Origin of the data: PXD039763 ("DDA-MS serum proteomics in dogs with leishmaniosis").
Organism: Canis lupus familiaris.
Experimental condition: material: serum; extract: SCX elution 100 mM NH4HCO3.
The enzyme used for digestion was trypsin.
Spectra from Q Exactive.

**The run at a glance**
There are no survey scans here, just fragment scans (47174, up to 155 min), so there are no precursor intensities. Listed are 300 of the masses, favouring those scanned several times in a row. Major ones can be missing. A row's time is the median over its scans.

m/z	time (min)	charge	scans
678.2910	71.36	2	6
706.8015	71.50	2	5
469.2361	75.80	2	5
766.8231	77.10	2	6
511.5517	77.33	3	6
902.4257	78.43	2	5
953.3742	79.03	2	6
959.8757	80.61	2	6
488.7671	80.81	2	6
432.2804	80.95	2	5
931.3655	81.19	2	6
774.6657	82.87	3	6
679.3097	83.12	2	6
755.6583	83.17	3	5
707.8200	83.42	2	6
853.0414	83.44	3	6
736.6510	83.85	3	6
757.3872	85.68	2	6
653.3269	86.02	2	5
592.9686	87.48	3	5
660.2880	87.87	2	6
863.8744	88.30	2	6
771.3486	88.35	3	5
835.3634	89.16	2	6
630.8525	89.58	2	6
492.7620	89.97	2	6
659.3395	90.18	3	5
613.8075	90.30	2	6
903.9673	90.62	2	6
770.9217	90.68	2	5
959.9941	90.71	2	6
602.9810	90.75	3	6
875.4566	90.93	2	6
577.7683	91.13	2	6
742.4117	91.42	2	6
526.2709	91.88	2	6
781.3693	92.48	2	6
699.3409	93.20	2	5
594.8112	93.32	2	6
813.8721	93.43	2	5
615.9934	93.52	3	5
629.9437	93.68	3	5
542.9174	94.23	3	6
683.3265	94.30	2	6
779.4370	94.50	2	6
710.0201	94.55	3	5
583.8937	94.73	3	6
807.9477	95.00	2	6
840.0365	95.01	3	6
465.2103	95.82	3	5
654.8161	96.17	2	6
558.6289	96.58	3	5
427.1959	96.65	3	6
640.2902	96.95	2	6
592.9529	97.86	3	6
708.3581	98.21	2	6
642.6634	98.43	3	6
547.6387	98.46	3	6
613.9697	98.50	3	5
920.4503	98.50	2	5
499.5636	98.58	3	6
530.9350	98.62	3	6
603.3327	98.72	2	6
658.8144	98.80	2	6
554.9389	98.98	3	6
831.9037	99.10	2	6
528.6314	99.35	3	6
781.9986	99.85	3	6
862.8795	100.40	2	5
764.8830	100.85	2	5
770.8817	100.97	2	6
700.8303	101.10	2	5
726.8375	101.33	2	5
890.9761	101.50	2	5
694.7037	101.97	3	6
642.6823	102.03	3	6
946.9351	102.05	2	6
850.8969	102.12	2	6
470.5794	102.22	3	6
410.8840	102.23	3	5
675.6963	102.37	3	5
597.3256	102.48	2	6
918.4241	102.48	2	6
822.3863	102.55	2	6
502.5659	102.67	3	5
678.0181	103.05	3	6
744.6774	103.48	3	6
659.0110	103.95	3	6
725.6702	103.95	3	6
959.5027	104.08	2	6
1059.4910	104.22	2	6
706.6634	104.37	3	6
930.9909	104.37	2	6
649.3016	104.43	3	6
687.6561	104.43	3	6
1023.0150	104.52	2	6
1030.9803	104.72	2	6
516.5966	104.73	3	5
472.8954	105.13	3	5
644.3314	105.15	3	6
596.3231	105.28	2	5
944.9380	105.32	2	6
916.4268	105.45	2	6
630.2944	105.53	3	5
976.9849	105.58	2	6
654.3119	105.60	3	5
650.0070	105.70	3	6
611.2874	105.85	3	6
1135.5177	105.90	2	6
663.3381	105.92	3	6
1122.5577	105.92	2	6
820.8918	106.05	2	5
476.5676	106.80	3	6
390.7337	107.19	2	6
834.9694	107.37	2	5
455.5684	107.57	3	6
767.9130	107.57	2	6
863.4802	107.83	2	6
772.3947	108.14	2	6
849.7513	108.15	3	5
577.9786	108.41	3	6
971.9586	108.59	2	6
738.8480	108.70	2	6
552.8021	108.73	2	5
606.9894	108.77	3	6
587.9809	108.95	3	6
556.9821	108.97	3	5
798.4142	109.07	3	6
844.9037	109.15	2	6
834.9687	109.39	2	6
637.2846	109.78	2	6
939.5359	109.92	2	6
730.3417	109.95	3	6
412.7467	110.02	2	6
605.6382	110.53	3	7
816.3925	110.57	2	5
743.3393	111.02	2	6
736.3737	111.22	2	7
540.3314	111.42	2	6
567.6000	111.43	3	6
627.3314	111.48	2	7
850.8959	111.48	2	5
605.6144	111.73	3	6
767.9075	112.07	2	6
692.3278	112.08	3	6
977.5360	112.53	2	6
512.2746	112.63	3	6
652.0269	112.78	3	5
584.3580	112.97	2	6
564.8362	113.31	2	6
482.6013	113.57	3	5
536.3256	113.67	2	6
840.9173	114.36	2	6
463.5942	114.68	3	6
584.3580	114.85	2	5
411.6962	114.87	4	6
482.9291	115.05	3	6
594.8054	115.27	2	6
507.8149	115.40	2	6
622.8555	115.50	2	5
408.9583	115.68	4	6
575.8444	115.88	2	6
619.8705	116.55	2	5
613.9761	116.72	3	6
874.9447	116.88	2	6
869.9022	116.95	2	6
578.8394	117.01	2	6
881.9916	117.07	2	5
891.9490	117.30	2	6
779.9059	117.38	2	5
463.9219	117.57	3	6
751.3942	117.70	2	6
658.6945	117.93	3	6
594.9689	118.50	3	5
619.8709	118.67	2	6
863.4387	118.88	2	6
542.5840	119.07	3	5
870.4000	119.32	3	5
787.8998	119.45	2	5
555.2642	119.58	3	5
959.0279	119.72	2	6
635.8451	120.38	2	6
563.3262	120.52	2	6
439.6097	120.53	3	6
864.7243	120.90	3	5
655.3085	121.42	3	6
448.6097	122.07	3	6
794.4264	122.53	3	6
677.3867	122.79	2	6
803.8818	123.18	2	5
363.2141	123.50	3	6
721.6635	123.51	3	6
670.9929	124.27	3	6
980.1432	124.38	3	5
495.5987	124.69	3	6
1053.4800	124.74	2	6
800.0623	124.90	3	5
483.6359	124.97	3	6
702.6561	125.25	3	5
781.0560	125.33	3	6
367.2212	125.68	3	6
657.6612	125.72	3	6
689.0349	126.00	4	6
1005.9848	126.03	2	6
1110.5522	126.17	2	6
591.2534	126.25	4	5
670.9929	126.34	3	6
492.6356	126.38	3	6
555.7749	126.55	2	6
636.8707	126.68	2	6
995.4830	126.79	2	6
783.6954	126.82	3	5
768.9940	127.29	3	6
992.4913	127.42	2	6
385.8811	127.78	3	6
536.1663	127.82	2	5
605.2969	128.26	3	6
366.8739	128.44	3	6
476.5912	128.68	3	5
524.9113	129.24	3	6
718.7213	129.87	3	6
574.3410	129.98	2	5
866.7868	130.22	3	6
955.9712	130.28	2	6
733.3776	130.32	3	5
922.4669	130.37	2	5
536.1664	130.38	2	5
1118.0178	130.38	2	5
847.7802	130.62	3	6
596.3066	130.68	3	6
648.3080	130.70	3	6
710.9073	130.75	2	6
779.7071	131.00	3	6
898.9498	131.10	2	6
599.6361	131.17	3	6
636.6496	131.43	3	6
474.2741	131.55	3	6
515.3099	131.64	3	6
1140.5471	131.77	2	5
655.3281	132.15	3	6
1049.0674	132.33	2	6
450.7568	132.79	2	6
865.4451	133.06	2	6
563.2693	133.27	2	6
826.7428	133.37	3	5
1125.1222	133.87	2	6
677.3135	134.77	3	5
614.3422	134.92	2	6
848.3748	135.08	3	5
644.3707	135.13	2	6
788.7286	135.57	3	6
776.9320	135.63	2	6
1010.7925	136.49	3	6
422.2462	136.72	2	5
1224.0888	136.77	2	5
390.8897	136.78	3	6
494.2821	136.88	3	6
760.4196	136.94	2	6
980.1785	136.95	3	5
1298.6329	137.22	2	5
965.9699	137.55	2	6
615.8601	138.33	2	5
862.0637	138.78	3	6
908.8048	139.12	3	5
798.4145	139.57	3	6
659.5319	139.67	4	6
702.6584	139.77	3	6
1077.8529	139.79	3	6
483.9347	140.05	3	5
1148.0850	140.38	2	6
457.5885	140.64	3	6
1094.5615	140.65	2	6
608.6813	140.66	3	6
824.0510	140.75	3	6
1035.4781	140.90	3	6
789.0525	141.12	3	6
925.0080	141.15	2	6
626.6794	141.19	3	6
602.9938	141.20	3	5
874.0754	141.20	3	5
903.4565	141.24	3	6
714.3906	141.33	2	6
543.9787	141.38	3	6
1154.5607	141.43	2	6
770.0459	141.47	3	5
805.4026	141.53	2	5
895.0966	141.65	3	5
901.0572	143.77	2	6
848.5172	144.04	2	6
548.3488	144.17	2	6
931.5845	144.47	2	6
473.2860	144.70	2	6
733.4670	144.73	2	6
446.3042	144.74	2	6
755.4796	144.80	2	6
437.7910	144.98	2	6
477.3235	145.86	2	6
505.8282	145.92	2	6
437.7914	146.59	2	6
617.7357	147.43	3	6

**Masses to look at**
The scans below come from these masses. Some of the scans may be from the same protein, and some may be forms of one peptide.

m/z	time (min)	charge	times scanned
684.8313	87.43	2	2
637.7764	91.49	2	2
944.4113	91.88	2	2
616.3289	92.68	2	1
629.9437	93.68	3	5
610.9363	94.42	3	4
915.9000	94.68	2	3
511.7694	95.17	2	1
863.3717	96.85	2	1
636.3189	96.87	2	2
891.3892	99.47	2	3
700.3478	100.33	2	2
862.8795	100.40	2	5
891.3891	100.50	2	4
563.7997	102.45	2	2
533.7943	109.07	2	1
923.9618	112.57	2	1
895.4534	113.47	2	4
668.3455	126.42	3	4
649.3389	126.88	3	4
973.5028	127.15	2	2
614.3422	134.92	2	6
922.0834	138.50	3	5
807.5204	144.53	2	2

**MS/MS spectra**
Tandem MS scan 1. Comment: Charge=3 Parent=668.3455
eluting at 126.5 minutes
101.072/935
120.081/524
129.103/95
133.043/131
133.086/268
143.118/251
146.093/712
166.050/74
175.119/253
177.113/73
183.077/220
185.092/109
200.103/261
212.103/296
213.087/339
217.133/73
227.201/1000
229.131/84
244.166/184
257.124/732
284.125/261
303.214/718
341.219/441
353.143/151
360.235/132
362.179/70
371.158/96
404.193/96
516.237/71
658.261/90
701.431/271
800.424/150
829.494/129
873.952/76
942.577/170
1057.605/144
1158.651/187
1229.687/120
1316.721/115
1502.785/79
Peptide call: (cam)-AQFPDASATDLQGLIDKR
ID confidence: moderate, 65%
Annotation:
m/z 101.072: a1
m/z 120.081: F immonium
m/z 175.119: y1
m/z 185.092: internal-PD-CO
m/z 213.087: internal-PD
m/z 229.131: a2
m/z 257.124: b2
m/z 284.125: internal-PDA
m/z 303.214: y2
m/z 371.158: internal-PDAS
m/z 404.193: b3
m/z 701.431: y6
m/z 800.424: y15²⁺
m/z 829.494: y7
m/z 873.952: y16²⁺
m/z 942.577: y8
m/z 1057.605: y9
m/z 1158.651: y10
m/z 1229.687: y11
m/z 1316.721: y12
m/z 1502.785: y14

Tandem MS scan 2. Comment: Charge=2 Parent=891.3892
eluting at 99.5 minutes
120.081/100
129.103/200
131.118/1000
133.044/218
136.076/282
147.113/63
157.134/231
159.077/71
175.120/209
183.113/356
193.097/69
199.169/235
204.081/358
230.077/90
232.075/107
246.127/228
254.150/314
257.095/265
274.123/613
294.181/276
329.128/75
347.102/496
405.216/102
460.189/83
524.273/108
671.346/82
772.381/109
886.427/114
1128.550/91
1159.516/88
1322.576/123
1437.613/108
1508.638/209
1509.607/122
Peptide call: LC(cam)ADYSE(cam)NTFTEFK
ID confidence: moderate, 75%
Annotation:
m/z 120.081: F immonium
m/z 129.103: y1-H2O
m/z 133.044: C(cam) immonium
m/z 136.076: Y immonium
m/z 147.113: y1
m/z 246.127: a2
m/z 274.123: b2
m/z 294.181: y2
m/z 347.102: internal-C(cam)AD
m/z 405.216: y3-H2O
m/z 460.189: b4
m/z 524.273: y4
m/z 671.346: y5
m/z 772.381: y6
m/z 886.427: y7
m/z 1159.516: y9
m/z 1322.576: y10
m/z 1437.613: y11
m/z 1508.638: y12

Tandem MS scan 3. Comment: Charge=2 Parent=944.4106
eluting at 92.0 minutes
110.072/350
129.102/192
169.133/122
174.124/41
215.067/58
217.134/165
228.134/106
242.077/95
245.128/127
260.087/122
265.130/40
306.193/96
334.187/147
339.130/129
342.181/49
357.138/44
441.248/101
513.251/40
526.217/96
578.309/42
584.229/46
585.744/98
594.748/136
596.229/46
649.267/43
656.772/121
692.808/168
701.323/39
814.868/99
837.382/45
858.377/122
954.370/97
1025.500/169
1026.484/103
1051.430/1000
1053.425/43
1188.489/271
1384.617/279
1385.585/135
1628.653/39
Peptide call: (cam)-DSPFPVHPGTAEC(cam)C(cam)TR
ID confidence: weak, 60%
Other possibilities: D(cam)SPFPVHPGTAEC(cam)C(cam)TR (very weak, 30%)
The peaks do not settle the modification site.
Annotation for the leading candidate:
m/z 110.072: H immonium
m/z 217.134: internal-PF-CO
m/z 242.077: b2-H2O
m/z 245.128: internal-PF
m/z 260.087: b2
m/z 334.187: internal-PVH
m/z 339.130: b3-H2O
m/z 342.181: internal-PFP
m/z 357.138: b3
m/z 441.248: internal-PFPV
m/z 526.217: y9²⁺
m/z 578.309: internal-PFPVH
m/z 585.744: y10-H2O²⁺
m/z 594.748: y10²⁺
m/z 596.229: y4
m/z 692.808: y12²⁺
m/z 814.868: y14²⁺
m/z 837.382: b7
m/z 858.377: y15²⁺
m/z 954.370: y8
m/z 1051.430: y9
m/z 1188.489: y10
m/z 1384.617: y12

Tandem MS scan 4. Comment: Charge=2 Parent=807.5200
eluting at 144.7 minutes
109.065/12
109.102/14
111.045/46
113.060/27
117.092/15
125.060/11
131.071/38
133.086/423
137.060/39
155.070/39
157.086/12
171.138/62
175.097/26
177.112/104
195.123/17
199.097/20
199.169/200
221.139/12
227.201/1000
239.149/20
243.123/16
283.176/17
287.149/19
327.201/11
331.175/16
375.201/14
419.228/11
Peptide call: no confident match

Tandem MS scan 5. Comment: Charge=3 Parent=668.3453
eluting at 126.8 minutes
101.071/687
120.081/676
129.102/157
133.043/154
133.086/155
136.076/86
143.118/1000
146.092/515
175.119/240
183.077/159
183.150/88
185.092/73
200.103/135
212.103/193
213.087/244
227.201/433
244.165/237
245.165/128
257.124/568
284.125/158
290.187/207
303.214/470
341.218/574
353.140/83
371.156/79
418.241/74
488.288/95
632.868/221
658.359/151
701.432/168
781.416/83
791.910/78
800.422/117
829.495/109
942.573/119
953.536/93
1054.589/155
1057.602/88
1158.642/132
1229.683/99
Peptide call: (cam)-AQFPDASATDLQGLIDKR
ID confidence: weak, 55%
Annotation:
m/z 101.071: a1
m/z 120.081: F immonium
m/z 175.119: y1
m/z 257.124: b2
m/z 284.125: internal-PDA
m/z 303.214: y2
m/z 371.156: internal-PDAS
m/z 418.241: y3
m/z 701.432: y6
m/z 791.910: y15-NH3²⁺
m/z 800.422: y15²⁺
m/z 829.495: y7
m/z 942.573: y8
m/z 1057.602: y9
m/z 1158.642: y10
m/z 1229.683: y11

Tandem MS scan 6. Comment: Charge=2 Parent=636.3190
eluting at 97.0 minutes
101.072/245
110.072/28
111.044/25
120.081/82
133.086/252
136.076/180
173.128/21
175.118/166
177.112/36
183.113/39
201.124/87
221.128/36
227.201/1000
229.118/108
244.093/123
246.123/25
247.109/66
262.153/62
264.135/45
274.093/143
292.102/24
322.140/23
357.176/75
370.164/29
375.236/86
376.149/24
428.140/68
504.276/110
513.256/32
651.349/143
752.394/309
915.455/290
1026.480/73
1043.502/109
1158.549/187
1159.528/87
Peptide call: IDQYTFELSR
ID confidence: very strong, 99%
Annotation:
m/z 101.072: Q immonium
m/z 120.081: F immonium
m/z 136.076: Y immonium
m/z 175.118: y1
m/z 201.124: a2
m/z 229.118: b2
m/z 244.093: internal-DQ
m/z 262.153: y2
m/z 357.176: b3
m/z 375.236: y3
m/z 504.276: y4
m/z 513.256: y8-H2O²⁺
m/z 651.349: y5
m/z 752.394: y6
m/z 915.455: y7
m/z 1026.480: y8-NH3
m/z 1043.502: y8
m/z 1158.549: y9

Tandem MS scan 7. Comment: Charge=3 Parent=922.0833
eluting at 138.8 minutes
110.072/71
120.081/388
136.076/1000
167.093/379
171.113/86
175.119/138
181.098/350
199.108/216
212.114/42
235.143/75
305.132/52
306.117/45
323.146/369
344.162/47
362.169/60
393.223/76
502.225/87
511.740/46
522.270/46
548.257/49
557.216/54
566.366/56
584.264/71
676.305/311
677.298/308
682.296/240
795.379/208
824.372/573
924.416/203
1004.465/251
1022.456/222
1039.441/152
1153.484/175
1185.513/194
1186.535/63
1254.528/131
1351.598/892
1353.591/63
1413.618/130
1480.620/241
Peptide call: (cam)-HQPQEFPTYVEPTNDEIC(cam)EAFR
ID confidence: very weak, 35%
Other possibilities: H(cam)QPQEFPTYVEPTNDEIC(cam)EAFR (very weak, 35%)
The peaks do not settle the modification site.
Annotation for the leading candidate:
m/z 110.072: H immonium
m/z 120.081: F immonium
m/z 136.076: Y immonium
m/z 167.093: a1
m/z 171.113: internal-PT-CO
m/z 175.119: y1
m/z 181.098: internal-PT-H2O
m/z 199.108: internal-PT
m/z 305.132: b2-H2O
m/z 306.117: b2-NH3
m/z 323.146: b2
m/z 362.169: internal-PTY
m/z 393.223: y3
m/z 502.225: internal-PQEF
m/z 511.740: b8²⁺
m/z 522.270: y4
m/z 548.257: b4
m/z 557.216: internal-PTNDE
m/z 584.264: b9-H2O²⁺
m/z 676.305: y11²⁺
m/z 677.298: b5
m/z 682.296: y5
m/z 795.379: y6
m/z 824.372: b6
m/z 924.416: y7
m/z 1004.465: b8-H2O
m/z 1022.456: b8
m/z 1039.441: y8
m/z 1153.484: y9
m/z 1185.513: b9
m/z 1254.528: y10
m/z 1351.598: y11
m/z 1413.618: b11
m/z 1480.620: y12

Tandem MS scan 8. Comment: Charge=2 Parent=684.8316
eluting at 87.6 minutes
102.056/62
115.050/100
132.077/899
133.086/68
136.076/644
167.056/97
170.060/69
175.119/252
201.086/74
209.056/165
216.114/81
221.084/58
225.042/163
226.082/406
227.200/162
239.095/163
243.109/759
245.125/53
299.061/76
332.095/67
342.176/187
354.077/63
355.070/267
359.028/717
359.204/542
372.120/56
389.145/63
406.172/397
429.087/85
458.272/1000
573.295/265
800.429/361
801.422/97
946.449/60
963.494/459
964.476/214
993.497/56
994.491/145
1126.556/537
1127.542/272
Peptide call: NQYYNIDVPSR
ID confidence: very strong, 99%
Annotation:
m/z 136.076: Y immonium
m/z 175.119: y1
m/z 226.082: b2-NH3
m/z 243.109: b2
m/z 245.125: y2-NH3
m/z 342.176: y3-NH3
m/z 359.204: y3
m/z 389.145: b3-NH3
m/z 406.172: b3
m/z 458.272: y4
m/z 573.295: y5
m/z 800.429: y7
m/z 963.494: y8
m/z 1126.556: y9

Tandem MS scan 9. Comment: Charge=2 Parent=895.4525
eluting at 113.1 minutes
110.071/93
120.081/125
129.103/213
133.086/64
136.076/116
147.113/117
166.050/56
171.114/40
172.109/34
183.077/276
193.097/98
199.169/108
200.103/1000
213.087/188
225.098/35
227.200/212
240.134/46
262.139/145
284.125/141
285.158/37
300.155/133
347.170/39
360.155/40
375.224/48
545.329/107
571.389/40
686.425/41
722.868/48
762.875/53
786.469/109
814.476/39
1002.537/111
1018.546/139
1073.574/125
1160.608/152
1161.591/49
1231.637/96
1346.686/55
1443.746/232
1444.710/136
Peptide call: AQFPDASATDLQGLIDK
ID confidence: very strong, 99%
Annotation:
m/z 120.081: F immonium
m/z 129.103: y1-H2O
m/z 147.113: y1
m/z 171.114: internal-GL
m/z 172.109: a2
m/z 183.077: b2-NH3
m/z 200.103: b2
m/z 213.087: internal-PD
m/z 262.139: y2
m/z 284.125: internal-PDA
m/z 347.170: b3
m/z 360.155: internal-FPD
m/z 375.224: y3
m/z 545.329: y5
m/z 786.469: y7
m/z 1002.537: y9
m/z 1073.574: y10
m/z 1160.608: y11
m/z 1231.637: y12
m/z 1346.686: y13
m/z 1443.746: y14

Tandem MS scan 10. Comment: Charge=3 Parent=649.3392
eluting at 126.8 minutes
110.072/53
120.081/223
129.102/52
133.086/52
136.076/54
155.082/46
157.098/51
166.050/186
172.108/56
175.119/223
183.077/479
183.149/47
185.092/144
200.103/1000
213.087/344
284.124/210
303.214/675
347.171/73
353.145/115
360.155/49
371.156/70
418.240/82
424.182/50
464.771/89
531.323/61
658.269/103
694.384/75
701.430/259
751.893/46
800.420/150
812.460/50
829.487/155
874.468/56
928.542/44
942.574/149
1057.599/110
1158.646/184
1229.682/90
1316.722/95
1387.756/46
Against scan 9, the neutral mass is about 156.11 Da heavier. Shared peaks include scan 9's b2 and b3. Shifted by that mass: that scan's y1 to 303.214 (y2 here), y2 to 418.240 (y3 here), y3 to 531.323 (y4 here), y5 to 701.430 (y6 here), y7 to 942.574 (y8 here).
Peptide call: AQFPDASATDLQGLIDKR
ID confidence: very strong, 99%
Annotation:
m/z 120.081: F immonium
m/z 172.108: a2
m/z 175.119: y1
m/z 183.077: b2-NH3
m/z 185.092: internal-PD-CO
m/z 200.103: b2
m/z 213.087: internal-PD
m/z 284.124: internal-PDA
m/z 303.214: y2
m/z 347.171: b3
m/z 360.155: internal-FPD
m/z 371.156: internal-PDAS
m/z 418.240: y3
m/z 531.323: y4
m/z 694.384: y13²⁺
m/z 701.430: y6
m/z 751.893: y14²⁺
m/z 800.420: y15²⁺
m/z 812.460: y7-NH3
m/z 829.487: y7
m/z 942.574: y8
m/z 1057.599: y9
m/z 1158.646: y10
m/z 1229.682: y11
m/z 1316.722: y12
m/z 1387.756: y13

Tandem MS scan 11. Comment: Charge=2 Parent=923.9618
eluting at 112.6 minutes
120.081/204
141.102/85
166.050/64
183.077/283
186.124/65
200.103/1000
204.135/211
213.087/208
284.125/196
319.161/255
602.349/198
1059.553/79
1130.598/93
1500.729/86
Peptide call: AQFPDASATDLQGLIDK(cam)
ID confidence: very weak, 25%
Other possibilities: AQFPDASATDLQGLID(cam)K (very weak, 10%)
The peaks do not settle the modification site.
Annotation for the leading candidate:
m/z 120.081: F immonium
m/z 183.077: b2-NH3
m/z 186.124: y1-H2O
m/z 200.103: b2
m/z 204.135: y1
m/z 213.087: internal-PD
m/z 284.125: internal-PDA
m/z 319.161: y2
m/z 602.349: y5
m/z 1059.553: y9
m/z 1130.598: y10
m/z 1500.729: y14

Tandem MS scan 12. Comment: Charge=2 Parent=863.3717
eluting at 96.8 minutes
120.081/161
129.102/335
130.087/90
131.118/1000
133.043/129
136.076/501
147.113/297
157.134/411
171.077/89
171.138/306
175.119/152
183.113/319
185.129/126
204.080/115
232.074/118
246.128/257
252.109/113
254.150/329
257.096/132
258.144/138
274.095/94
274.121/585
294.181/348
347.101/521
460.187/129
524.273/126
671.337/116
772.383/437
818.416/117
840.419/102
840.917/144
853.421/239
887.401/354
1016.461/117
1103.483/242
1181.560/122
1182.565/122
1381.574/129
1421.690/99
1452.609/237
Peptide call: LC(cam)ADYSEN(deam)TFTEFK
ID confidence: very strong, 99%
Annotation:
m/z 120.081: F immonium
m/z 129.102: y1-H2O
m/z 130.087: y1-NH3
m/z 133.043: C(cam) immonium
m/z 136.076: Y immonium
m/z 147.113: y1
m/z 204.080: internal-C(cam)A-CO
m/z 232.074: internal-C(cam)A
m/z 246.128: a2
m/z 274.121: b2
m/z 294.181: y2
m/z 347.101: internal-C(cam)AD
m/z 460.187: b4
m/z 524.273: y4
m/z 671.337: y5
m/z 772.383: y6
m/z 887.401: y7
m/z 1016.461: y8
m/z 1103.483: y9
m/z 1381.574: y11
m/z 1452.609: y12

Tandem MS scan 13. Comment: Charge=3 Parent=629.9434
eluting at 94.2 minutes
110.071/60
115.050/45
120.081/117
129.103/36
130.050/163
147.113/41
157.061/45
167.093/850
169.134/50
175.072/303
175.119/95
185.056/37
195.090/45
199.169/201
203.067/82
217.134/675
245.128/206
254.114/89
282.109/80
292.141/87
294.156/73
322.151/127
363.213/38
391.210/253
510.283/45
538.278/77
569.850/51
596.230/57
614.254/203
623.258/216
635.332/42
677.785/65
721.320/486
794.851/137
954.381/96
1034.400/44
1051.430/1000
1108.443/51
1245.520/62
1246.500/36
Peptide call: DSPFPVH(cam)PGTAEC(cam)C(cam)TR
ID confidence: moderate, 75%
Annotation:
m/z 110.071: H immonium
m/z 120.081: F immonium
m/z 175.072: a2
m/z 175.119: y1
m/z 185.056: b2-H2O
m/z 203.067: b2
m/z 217.134: internal-PF-CO
m/z 245.128: internal-PF
m/z 282.109: b3-H2O
m/z 292.141: internal-H(cam)P
m/z 294.156: internal-VH(cam)
m/z 391.210: internal-PVH(cam)
m/z 538.278: internal-FPVH(cam)
m/z 596.230: y4
m/z 614.254: y10-H2O²⁺
m/z 623.258: y10²⁺
m/z 635.332: internal-PFPVH(cam)
m/z 721.320: y12²⁺
m/z 794.851: y13²⁺
m/z 954.381: y8
m/z 1034.400: y9-NH3
m/z 1051.430: y9
m/z 1245.520: y10

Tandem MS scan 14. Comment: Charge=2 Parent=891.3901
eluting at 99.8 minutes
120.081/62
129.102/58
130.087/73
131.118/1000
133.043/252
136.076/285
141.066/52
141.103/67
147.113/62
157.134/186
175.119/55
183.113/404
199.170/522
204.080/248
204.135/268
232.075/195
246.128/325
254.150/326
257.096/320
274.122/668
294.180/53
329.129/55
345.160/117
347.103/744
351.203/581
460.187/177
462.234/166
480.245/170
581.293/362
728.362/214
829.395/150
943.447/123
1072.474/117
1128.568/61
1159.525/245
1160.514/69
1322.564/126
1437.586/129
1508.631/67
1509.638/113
Compared with scan 12, the neutral mass is about 56.04 Da heavier. Shared peaks include scan 12's b2, b4, y1 and y2. Shifted by that mass: scan 12's y7 to 943.447, y9 to 1159.525, y12 to 1508.631.
Peptide call: LC(cam)ADYSENTFTE(cam)FK
ID confidence: moderate, 70%
Annotation:
m/z 120.081: F immonium
m/z 129.102: y1-H2O
m/z 130.087: y1-NH3
m/z 133.043: C(cam) immonium
m/z 136.076: Y immonium
m/z 147.113: y1
m/z 246.128: a2
m/z 274.122: b2
m/z 294.180: y2
m/z 345.160: b3
m/z 347.103: internal-C(cam)AD
m/z 460.187: b4
m/z 462.234: y3-H2O
m/z 480.245: y3
m/z 581.293: y4
m/z 728.362: y5
m/z 829.395: y6
m/z 943.447: y7
m/z 1159.525: y9
m/z 1508.631: y12
m/z 1509.638: y12+i

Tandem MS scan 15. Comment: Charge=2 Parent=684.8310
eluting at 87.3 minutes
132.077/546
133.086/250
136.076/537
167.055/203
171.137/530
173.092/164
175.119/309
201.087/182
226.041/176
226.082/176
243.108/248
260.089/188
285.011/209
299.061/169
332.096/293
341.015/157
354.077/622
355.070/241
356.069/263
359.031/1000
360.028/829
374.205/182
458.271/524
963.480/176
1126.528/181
Same precursor as scan 8 and at about the same time. Shared peaks include that scan's b2, y1, y4 and y8.
Peptide call: NQYYNIDVPSR
ID confidence: moderate, 65%
Annotation:
m/z 136.076: Y immonium
m/z 175.119: y1
m/z 226.082: b2-NH3
m/z 243.108: b2
m/z 458.271: y4
m/z 963.480: y8

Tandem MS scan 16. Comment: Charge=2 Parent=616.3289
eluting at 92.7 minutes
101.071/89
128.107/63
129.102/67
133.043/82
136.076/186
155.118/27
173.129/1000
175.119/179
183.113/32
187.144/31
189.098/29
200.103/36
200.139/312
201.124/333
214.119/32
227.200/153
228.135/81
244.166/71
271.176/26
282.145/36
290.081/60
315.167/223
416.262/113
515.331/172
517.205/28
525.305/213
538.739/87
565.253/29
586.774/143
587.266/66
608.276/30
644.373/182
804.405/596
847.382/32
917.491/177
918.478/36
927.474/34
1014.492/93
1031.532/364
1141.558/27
Peptide call: TVNIC(cam)EVGAIR
ID confidence: very strong, 99%
Annotation:
m/z 133.043: C(cam) immonium
m/z 173.129: a2
m/z 175.119: y1
m/z 183.113: b2-H2O
m/z 200.139: internal-NI-CO
m/z 201.124: b2
m/z 214.119: internal-VN
m/z 228.135: internal-NI
m/z 271.176: y2-NH3
m/z 290.081: internal-C(cam)E
m/z 315.167: b3
m/z 416.262: y4
m/z 515.331: y5
m/z 644.373: y6
m/z 804.405: y7
m/z 917.491: y8
m/z 1031.532: y9

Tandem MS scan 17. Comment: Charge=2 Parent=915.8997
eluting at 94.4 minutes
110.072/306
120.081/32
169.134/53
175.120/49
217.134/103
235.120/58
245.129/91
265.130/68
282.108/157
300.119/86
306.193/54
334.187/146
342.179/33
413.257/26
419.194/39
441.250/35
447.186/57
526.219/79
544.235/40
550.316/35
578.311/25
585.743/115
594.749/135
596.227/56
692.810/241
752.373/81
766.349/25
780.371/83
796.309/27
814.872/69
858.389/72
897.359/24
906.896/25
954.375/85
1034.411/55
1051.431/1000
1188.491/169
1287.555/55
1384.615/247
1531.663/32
Peptide call: DSPFPVHPGTAEC(cam)C(cam)TR
ID confidence: very strong, 99%
Annotation:
m/z 110.072: H immonium
m/z 120.081: F immonium
m/z 175.120: y1
m/z 217.134: internal-PF-CO
m/z 235.120: internal-HP
m/z 245.129: internal-PF
m/z 282.108: b3-H2O
m/z 300.119: b3
m/z 334.187: internal-PVH
m/z 342.179: internal-PFP
m/z 419.194: a4
m/z 441.250: internal-PFPV
m/z 447.186: b4
m/z 526.219: y9²⁺
m/z 544.235: b5
m/z 578.311: internal-PFPVH
m/z 585.743: y10-H2O²⁺
m/z 594.749: y10²⁺
m/z 596.227: y4
m/z 692.810: y12²⁺
m/z 752.373: a7
m/z 766.349: y13²⁺
m/z 780.371: b7
m/z 796.309: y6
m/z 814.872: y14²⁺
m/z 858.389: y15²⁺
m/z 897.359: y7
m/z 906.896: precursor-H2O²⁺
m/z 954.375: y8
m/z 1034.411: y9-NH3
m/z 1051.431: y9
m/z 1188.491: y10
m/z 1287.555: y11
m/z 1384.615: y12
m/z 1531.663: y13

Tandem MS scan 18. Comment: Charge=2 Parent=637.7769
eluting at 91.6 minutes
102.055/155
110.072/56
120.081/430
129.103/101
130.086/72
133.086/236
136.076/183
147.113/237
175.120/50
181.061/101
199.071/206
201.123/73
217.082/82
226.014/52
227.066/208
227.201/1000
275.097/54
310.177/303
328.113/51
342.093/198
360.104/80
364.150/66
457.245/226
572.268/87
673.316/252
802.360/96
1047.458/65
Peptide call: EDDLETDFYK
ID confidence: very strong, 99%
Annotation:
m/z 102.055: a1
m/z 120.081: F immonium
m/z 129.103: y1-H2O
m/z 130.086: y1-NH3
m/z 136.076: Y immonium
m/z 147.113: y1
m/z 217.082: a2
m/z 227.066: b2-H2O
m/z 310.177: y2
m/z 342.093: b3-H2O
m/z 360.104: b3
m/z 364.150: internal-TDF
m/z 457.245: y3
m/z 572.268: y4
m/z 673.316: y5
m/z 802.360: y6

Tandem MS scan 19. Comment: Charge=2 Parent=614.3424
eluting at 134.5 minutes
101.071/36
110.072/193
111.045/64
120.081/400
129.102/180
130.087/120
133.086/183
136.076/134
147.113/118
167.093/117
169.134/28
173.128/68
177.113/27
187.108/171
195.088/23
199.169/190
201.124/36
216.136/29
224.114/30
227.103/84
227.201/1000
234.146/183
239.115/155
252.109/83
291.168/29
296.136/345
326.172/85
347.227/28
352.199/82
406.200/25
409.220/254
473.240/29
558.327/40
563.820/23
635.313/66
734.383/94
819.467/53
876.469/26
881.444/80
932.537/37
Peptide call: TH(cam)LPEVFLSK
ID confidence: moderate, 70%
Other possibilities: (cam)-THLPEVFLSK (very weak, 5%)
The peaks do not settle the modification site.
Annotation for the leading candidate:
m/z 110.072: H immonium
m/z 120.081: F immonium
m/z 129.102: y1-H2O
m/z 130.087: y1-NH3
m/z 147.113: y1
m/z 173.128: internal-LS-CO
m/z 201.124: internal-LS
m/z 216.136: y2-H2O
m/z 227.103: internal-PE
m/z 234.146: y2
m/z 296.136: b2
m/z 326.172: internal-PEV
m/z 347.227: y3
m/z 409.220: b3
m/z 473.240: internal-PEVF
m/z 563.820: y9²⁺
m/z 635.313: b5
m/z 734.383: b6
m/z 819.467: y7
m/z 881.444: b7
m/z 932.537: y8

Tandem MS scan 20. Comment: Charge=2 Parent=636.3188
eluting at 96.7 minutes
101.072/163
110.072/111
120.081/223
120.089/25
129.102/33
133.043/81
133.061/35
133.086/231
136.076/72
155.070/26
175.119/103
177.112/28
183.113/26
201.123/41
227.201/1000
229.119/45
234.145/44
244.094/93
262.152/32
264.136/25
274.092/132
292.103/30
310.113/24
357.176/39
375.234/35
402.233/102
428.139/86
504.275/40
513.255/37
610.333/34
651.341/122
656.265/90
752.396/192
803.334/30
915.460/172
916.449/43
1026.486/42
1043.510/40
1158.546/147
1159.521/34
The same precursor as scan 6 and at about the same time. The peaks in common include that scan's y2, y3, y4, y5, y6, y7, y8 and y9.
Peptide call: IDQYTFELSR
ID confidence: very strong, 99%
Annotation:
m/z 101.072: Q immonium
m/z 120.081: F immonium
m/z 136.076: Y immonium
m/z 175.119: y1
m/z 201.123: a2
m/z 229.119: b2
m/z 262.152: y2
m/z 357.176: b3
m/z 375.234: y3
m/z 504.275: y4
m/z 513.255: y8-H2O²⁺
m/z 651.341: y5
m/z 752.396: y6
m/z 915.460: y7
m/z 1026.486: y8-NH3
m/z 1043.510: y8
m/z 1158.546: y9

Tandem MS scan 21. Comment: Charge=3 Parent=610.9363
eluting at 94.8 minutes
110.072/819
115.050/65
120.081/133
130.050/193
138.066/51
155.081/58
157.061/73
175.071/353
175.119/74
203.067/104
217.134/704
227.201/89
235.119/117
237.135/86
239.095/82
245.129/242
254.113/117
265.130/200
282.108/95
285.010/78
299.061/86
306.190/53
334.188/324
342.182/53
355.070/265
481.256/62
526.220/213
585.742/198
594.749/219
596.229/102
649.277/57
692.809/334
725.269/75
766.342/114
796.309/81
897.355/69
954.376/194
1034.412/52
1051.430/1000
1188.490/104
Same neutral mass as scan 17, at another charge and at about the same time. The peaks in common include that scan's y7, y8, y9, y9²⁺, y10, y10²⁺, y12²⁺ and y13²⁺.
Peptide call: DSPFPVHPGTAEC(cam)C(cam)TR
ID confidence: very strong, 99%
Annotation:
m/z 110.072: H immonium
m/z 120.081: F immonium
m/z 155.081: internal-PG
m/z 175.071: a2
m/z 175.119: y1
m/z 203.067: b2
m/z 217.134: internal-PF-CO
m/z 235.119: internal-HP
m/z 237.135: internal-VH
m/z 245.129: internal-PF
m/z 282.108: b3-H2O
m/z 334.188: internal-PVH
m/z 342.182: internal-PFP
m/z 481.256: internal-FPVH
m/z 526.220: y9²⁺
m/z 585.742: y10-H2O²⁺
m/z 594.749: y10²⁺
m/z 596.229: y4
m/z 692.809: y12²⁺
m/z 725.269: y5
m/z 766.342: y13²⁺
m/z 796.309: y6
m/z 897.355: y7
m/z 954.376: y8
m/z 1034.412: y9-NH3
m/z 1051.430: y9
m/z 1188.490: y10

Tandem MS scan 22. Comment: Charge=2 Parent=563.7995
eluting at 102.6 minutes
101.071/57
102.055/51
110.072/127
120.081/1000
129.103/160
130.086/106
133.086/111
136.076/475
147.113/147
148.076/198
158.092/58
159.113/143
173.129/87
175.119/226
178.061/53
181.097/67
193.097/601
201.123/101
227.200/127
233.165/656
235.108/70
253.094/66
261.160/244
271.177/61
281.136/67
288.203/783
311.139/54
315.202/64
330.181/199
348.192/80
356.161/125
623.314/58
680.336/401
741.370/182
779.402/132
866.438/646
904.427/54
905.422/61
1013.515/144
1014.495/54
Peptide call: IFSKM(ox)DKNK
ID confidence: very strong, 98%
Annotation:
m/z 120.081: F immonium
m/z 129.103: y1-H2O
m/z 130.086: y1-NH3
m/z 147.113: y1
m/z 233.165: a2
m/z 235.108: internal-FS
m/z 261.160: b2
m/z 330.181: b3-H2O
m/z 348.192: b3
m/z 623.314: b5
m/z 779.402: y6
m/z 866.438: b7
m/z 1013.515: y8

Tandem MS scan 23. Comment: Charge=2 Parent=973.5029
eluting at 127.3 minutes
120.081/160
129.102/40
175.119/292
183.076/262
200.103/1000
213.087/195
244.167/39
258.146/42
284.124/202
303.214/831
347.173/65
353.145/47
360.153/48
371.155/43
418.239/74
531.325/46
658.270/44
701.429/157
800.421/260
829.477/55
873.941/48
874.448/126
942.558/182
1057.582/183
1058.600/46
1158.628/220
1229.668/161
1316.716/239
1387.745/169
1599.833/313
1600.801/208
The same neutral mass as scan 10, at another charge. Recurring here: that scan's y7, y8, y9, y10, y11, y12, y13 and y15²⁺.
Peptide call: AQFPDASATDLQGLIDKR
ID confidence: very strong, 99%
Annotation:
m/z 120.081: F immonium
m/z 175.119: y1
m/z 183.076: b2-NH3
m/z 200.103: b2
m/z 213.087: internal-PD
m/z 284.124: internal-PDA
m/z 303.214: y2
m/z 347.173: b3
m/z 360.153: internal-FPD
m/z 371.155: internal-PDAS
m/z 418.239: y3
m/z 531.325: y4
m/z 701.429: y6
m/z 800.421: y15²⁺
m/z 829.477: y7
m/z 873.941: y16²⁺
m/z 942.558: y8
m/z 1057.582: y9
m/z 1158.628: y10
m/z 1229.668: y11
m/z 1316.716: y12
m/z 1387.745: y13
m/z 1599.833: y15

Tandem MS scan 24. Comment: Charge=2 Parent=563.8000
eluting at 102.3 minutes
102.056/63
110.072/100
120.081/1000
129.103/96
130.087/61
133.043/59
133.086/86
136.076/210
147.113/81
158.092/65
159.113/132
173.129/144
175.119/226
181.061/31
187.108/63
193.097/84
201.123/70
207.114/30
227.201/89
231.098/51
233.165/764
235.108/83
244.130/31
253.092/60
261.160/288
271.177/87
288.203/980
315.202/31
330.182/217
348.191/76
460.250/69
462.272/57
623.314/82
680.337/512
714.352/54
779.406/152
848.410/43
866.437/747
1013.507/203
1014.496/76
The same precursor as scan 22 and at about the same time. The peaks in common include scan 22's b2, b3, b5, b7, y1, y6 and y8.
Peptide call: IFSKM(ox)DKNK
ID confidence: very strong, 99%
Annotation:
m/z 120.081: F immonium
m/z 129.103: y1-H2O
m/z 130.087: y1-NH3
m/z 147.113: y1
m/z 207.114: internal-FS-CO
m/z 233.165: a2
m/z 235.108: internal-FS
m/z 244.130: y2-NH3
m/z 261.160: b2
m/z 330.182: b3-H2O
m/z 348.191: b3
m/z 623.314: b5
m/z 779.406: y6
m/z 866.437: b7
m/z 1013.507: y8

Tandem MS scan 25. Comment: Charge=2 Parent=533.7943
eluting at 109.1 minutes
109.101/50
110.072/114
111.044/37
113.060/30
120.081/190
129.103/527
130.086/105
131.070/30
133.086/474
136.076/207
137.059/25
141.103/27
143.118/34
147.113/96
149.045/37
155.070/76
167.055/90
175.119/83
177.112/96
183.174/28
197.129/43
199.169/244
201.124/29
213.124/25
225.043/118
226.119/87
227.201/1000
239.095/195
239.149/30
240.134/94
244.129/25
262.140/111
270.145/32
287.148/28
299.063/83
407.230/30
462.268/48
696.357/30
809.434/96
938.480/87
Peptide call: KELSSFIDK
ID confidence: strong, 95%
Annotation:
m/z 120.081: F immonium
m/z 129.103: y1-H2O
m/z 130.086: y1-NH3
m/z 147.113: y1
m/z 240.134: b2-H2O
m/z 244.129: y2-H2O
m/z 262.140: y2
m/z 696.357: y6
m/z 809.434: y7
m/z 938.480: y8

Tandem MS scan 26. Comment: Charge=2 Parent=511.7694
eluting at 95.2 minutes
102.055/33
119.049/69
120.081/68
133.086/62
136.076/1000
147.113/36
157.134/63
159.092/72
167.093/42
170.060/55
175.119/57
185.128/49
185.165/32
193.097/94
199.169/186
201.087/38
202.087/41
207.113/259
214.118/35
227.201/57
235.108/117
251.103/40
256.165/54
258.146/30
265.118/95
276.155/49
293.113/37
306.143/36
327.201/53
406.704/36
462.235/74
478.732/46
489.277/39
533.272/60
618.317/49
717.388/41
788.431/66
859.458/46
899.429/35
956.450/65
Peptide call: YAAALAWEK
ID confidence: very strong, 99%
Annotation:
m/z 102.055: E immonium
m/z 136.076: Y immonium
m/z 147.113: y1
m/z 157.134: internal-AL-CO
m/z 159.092: W immonium
m/z 185.128: internal-AL
m/z 207.113: a2
m/z 214.118: internal-AAA
m/z 235.108: b2
m/z 256.165: internal-AAL
m/z 258.146: y2-H2O
m/z 276.155: y2
m/z 306.143: b3
m/z 327.201: internal-AAAL
m/z 462.235: y3
m/z 533.272: y4
m/z 717.388: y6
m/z 788.431: y7
m/z 859.458: y8

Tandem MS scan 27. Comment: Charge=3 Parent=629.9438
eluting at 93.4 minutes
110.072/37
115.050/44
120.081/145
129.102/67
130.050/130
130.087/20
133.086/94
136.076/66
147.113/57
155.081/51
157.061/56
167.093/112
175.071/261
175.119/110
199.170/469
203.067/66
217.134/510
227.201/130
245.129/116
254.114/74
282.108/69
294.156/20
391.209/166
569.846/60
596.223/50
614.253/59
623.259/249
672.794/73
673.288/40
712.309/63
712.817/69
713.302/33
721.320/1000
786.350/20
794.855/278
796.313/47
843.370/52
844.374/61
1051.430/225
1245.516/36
Compared with scan 21, the neutral mass is about 57.02 Da heavier. The peaks in common include scan 21's b2, y1, y4, y6 and y9. Moved by the same mass, divided by the ion's charge: scan 21's y10 to 1245.516, y10²⁺ to 623.259, y12²⁺ to 721.320, y13²⁺ to 794.855.
Peptide call: DSPFPVH(cam)PGTAEC(cam)C(cam)TR
ID confidence: strong, 90%
Annotation:
m/z 110.072: H immonium
m/z 120.081: F immonium
m/z 155.081: internal-PG
m/z 175.071: a2
m/z 175.119: y1
m/z 203.067: b2
m/z 217.134: internal-PF-CO
m/z 245.129: internal-PF
m/z 282.108: b3-H2O
m/z 294.156: internal-VH(cam)
m/z 391.209: internal-PVH(cam)
m/z 596.223: y4
m/z 614.253: y10-H2O²⁺
m/z 623.259: y10²⁺
m/z 672.794: y11²⁺
m/z 712.309: y12-H2O²⁺
m/z 712.817: y12-H2O²⁺+i
m/z 721.320: y12²⁺
m/z 786.350: y13-NH3²⁺
m/z 794.855: y13²⁺
m/z 796.313: y6
m/z 1051.430: y9
m/z 1245.516: y10

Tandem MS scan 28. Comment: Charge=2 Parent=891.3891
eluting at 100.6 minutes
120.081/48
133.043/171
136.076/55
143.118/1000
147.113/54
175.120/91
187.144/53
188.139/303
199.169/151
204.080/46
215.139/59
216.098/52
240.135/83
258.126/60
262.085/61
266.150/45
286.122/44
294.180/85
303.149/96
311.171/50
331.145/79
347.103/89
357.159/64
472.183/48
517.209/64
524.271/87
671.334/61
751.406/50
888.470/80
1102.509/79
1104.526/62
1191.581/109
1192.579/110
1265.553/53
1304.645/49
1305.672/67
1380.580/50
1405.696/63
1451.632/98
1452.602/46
Against scan 12, this peptide measures about 56.03 Da heavier. The peaks in common include that scan's y1, y2, y4 and y5.
Peptide call: (cam)-LC(cam)ADYSENTFTEFK
ID confidence: strong, 85%
Annotation:
m/z 120.081: F immonium
m/z 133.043: C(cam) immonium
m/z 136.076: Y immonium
m/z 143.118: a1
m/z 147.113: y1
m/z 216.098: internal-NT
m/z 294.180: y2
m/z 303.149: a2
m/z 331.145: b2
m/z 347.103: internal-C(cam)AD
m/z 517.209: b4
m/z 524.271: y4
m/z 671.334: y5
m/z 1102.509: y9
m/z 1265.553: y10
m/z 1380.580: y11
m/z 1451.632: y12

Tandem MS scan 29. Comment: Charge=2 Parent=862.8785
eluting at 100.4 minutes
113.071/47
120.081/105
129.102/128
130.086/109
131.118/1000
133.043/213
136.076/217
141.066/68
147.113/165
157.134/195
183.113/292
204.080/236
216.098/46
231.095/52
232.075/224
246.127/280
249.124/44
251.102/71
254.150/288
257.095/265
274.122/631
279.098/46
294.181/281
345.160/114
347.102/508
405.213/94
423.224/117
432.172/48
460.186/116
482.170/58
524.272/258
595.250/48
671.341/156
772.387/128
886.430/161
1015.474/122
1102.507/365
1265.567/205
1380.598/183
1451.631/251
Relative to scan 28, the neutral mass is about 57.02 Da lighter. Shared peaks include that scan's y1, y2, y4, y5, y9, y10, y11 and y12. Shifted by that mass: that scan's b2 to 274.122, b4 to 460.186.
Peptide call: LC(cam)ADYSENTFTEFK
ID confidence: very strong, 99%
Annotation:
m/z 120.081: F immonium
m/z 129.102: y1-H2O
m/z 130.086: y1-NH3
m/z 133.043: C(cam) immonium
m/z 136.076: Y immonium
m/z 147.113: y1
m/z 204.080: internal-C(cam)A-CO
m/z 216.098: internal-NT
m/z 232.075: internal-C(cam)A
m/z 246.127: a2
m/z 249.124: internal-TF
m/z 251.102: internal-YS
m/z 274.122: b2
m/z 279.098: internal-DY
m/z 294.181: y2
m/z 345.160: b3
m/z 347.102: internal-C(cam)AD
m/z 405.213: y3-H2O
m/z 423.224: y3
m/z 432.172: internal-SENT
m/z 460.186: b4
m/z 524.272: y4
m/z 671.341: y5
m/z 772.387: y6
m/z 886.430: y7
m/z 1015.474: y8
m/z 1102.507: y9
m/z 1265.567: y10
m/z 1380.598: y11
m/z 1451.631: y12

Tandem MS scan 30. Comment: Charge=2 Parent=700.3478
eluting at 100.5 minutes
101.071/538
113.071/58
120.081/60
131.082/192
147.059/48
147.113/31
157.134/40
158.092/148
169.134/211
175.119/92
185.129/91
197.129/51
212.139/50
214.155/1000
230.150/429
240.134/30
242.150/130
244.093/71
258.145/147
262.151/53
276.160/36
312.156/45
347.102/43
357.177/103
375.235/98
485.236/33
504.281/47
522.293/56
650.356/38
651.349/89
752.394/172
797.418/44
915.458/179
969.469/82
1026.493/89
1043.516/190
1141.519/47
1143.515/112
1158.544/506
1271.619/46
Compared with scan 6, the neutral mass is about 128.06 Da heavier. Recurring here: scan 6's y2, y3, y4, y5, y6, y7, y8 and y9. Moved by the same mass: that scan's b2 to 357.177 (b3 here), b3 to 485.236 (b4 here).
Peptide call: (cam)-AIDQYTFELSR
ID confidence: moderate, 70%
Annotation:
m/z 101.071: a1
m/z 120.081: F immonium
m/z 158.092: y1-NH3
m/z 175.119: y1
m/z 214.155: a2
m/z 242.150: b2
m/z 244.093: internal-DQ
m/z 262.151: y2
m/z 357.177: b3
m/z 375.235: y3
m/z 485.236: b4
m/z 504.281: y4
m/z 651.349: y5
m/z 752.394: y6
m/z 915.458: y7
m/z 1026.493: y8-NH3
m/z 1043.516: y8
m/z 1141.519: y9-NH3
m/z 1158.544: y9
m/z 1271.619: y10

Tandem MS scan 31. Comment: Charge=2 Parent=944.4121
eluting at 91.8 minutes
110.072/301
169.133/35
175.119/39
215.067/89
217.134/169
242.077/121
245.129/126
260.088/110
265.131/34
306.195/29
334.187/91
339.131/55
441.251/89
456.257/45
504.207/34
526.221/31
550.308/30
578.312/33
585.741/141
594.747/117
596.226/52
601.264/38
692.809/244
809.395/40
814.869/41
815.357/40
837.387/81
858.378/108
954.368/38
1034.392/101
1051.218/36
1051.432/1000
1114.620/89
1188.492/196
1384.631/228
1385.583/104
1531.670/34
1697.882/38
The same neutral mass as scan 27, in a different charge state, but 2 min earlier. A modification may sit on another residue here, which would move the fragments between the two sites. The peaks in common include scan 27's y1, y4 and y9.
Peptide call: (cam)-DSPFPVHPGTAEC(cam)C(cam)TR
ID confidence: moderate, 65%
Other possibilities: D(cam)SPFPVHPGTAEC(cam)C(cam)TR (very weak, 25%)
The peaks do not settle the modification site.
Annotation for the leading candidate:
m/z 110.072: H immonium
m/z 175.119: y1
m/z 217.134: internal-PF-CO
m/z 242.077: b2-H2O
m/z 245.129: internal-PF
m/z 260.088: b2
m/z 334.187: internal-PVH
m/z 339.131: b3-H2O
m/z 441.251: internal-PFPV
m/z 504.207: b4
m/z 526.221: y9²⁺
m/z 578.312: internal-PFPVH
m/z 585.741: y10-H2O²⁺
m/z 594.747: y10²⁺
m/z 596.226: y4
m/z 601.264: b5
m/z 692.809: y12²⁺
m/z 809.395: a7
m/z 814.869: y14²⁺
m/z 837.387: b7
m/z 858.378: y15²⁺
m/z 954.368: y8
m/z 1034.392: y9-NH3
m/z 1051.432: y9
m/z 1188.492: y10
m/z 1384.631: y12
m/z 1531.670: y13

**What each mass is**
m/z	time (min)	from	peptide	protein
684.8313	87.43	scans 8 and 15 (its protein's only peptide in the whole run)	NQYYNIDVPSR	SMB domain-containing protein (A0A8C0LTI0) (rests on one peptide)
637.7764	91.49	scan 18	EDDLETDFYK	Complement component C6 (A0A8I3MKJ7)
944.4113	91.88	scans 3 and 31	(cam)-DSPFPVHPGTAEC(cam)C(cam)TR (site uncertain)	Vitamin D-binding protein (A0A8P0TJY2)
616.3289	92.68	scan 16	TVNIC(cam)EVGAIR	Complement component C6 (A0A8I3MKJ7)
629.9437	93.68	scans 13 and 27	DSPFPVH(cam)PGTAEC(cam)C(cam)TR	Vitamin D-binding protein (A0A8P0TJY2)
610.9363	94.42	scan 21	DSPFPVHPGTAEC(cam)C(cam)TR	Vitamin D-binding protein (A0A8P0TJY2)
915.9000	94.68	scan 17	DSPFPVHPGTAEC(cam)C(cam)TR	Vitamin D-binding protein (A0A8P0TJY2)
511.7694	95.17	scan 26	YAAALAWEK	Complement component C6 (A0A8I3MKJ7)
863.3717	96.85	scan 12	LC(cam)ADYSEN(deam)TFTEFK	Vitamin D-binding protein (A0A8P0TJY2)
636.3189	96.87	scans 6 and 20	IDQYTFELSR	Vitamin D-binding protein (A0A8P0TJY2)
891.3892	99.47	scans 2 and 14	LC(cam)ADYSE(cam)NTFTEFK (uncertain)	Vitamin D-binding protein (A0A8P0TJY2), if the peptide is right
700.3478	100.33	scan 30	(cam)-AIDQYTFELSR (uncertain)	Vitamin D-binding protein (A0A8P0TJY2), if the peptide is right
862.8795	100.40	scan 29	LC(cam)ADYSENTFTEFK	Vitamin D-binding protein (A0A8P0TJY2)
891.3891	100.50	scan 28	(cam)-LC(cam)ADYSENTFTEFK	Vitamin D-binding protein (A0A8P0TJY2)
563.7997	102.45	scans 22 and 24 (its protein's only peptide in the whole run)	IFSKM(ox)DKNK	VSNL1 (rests on one peptide)
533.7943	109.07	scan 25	KELSSFIDK	Vitamin D-binding protein (A0A8P0TJY2)
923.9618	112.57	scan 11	AQFPDASATDLQGLIDK(cam) (only a guess)	Vitamin D-binding protein (A0A8P0TJY2), if the peptide is right
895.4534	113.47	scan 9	AQFPDASATDLQGLIDK	Vitamin D-binding protein (A0A8P0TJY2)
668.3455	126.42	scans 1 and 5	(cam)-AQFPDASATDLQGLIDKR (uncertain)	Vitamin D-binding protein (A0A8P0TJY2), if the peptide is right
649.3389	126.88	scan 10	AQFPDASATDLQGLIDKR	Vitamin D-binding protein (A0A8P0TJY2)
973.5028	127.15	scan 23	AQFPDASATDLQGLIDKR	Vitamin D-binding protein (A0A8P0TJY2)
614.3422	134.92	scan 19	TH(cam)LPEVFLSK (uncertain)	Vitamin D-binding protein (A0A8P0TJY2), if the peptide is right
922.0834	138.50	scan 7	(cam)-HQPQEFPTYVEPTNDEIC(cam)EAFR (only a guess)	Vitamin D-binding protein (A0A8P0TJY2), if the peptide is right
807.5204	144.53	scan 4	unlabelled	-

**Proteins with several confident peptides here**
- Scans 3, 6, 9, 10, 12, 17, 20, 21, 23, 25, 27, 28, 29 and 31: 6 peptides of Vitamin D-binding protein (GC, A0A8P0TJY2). These scans cover residues 116-131, 360-369, 411-419, 423-436 and 445-462 of its 491 residues. Scans 1, 2, 5, 7, 11, 13, 14, 19 and 30 may belong here too.
- Scans 16, 18 and 26: 3 peptides of Complement component C6 (C6, A0A8I3MKJ7). These scans cover residues 269-278, 473-481 and 930-940 of its 956 residues.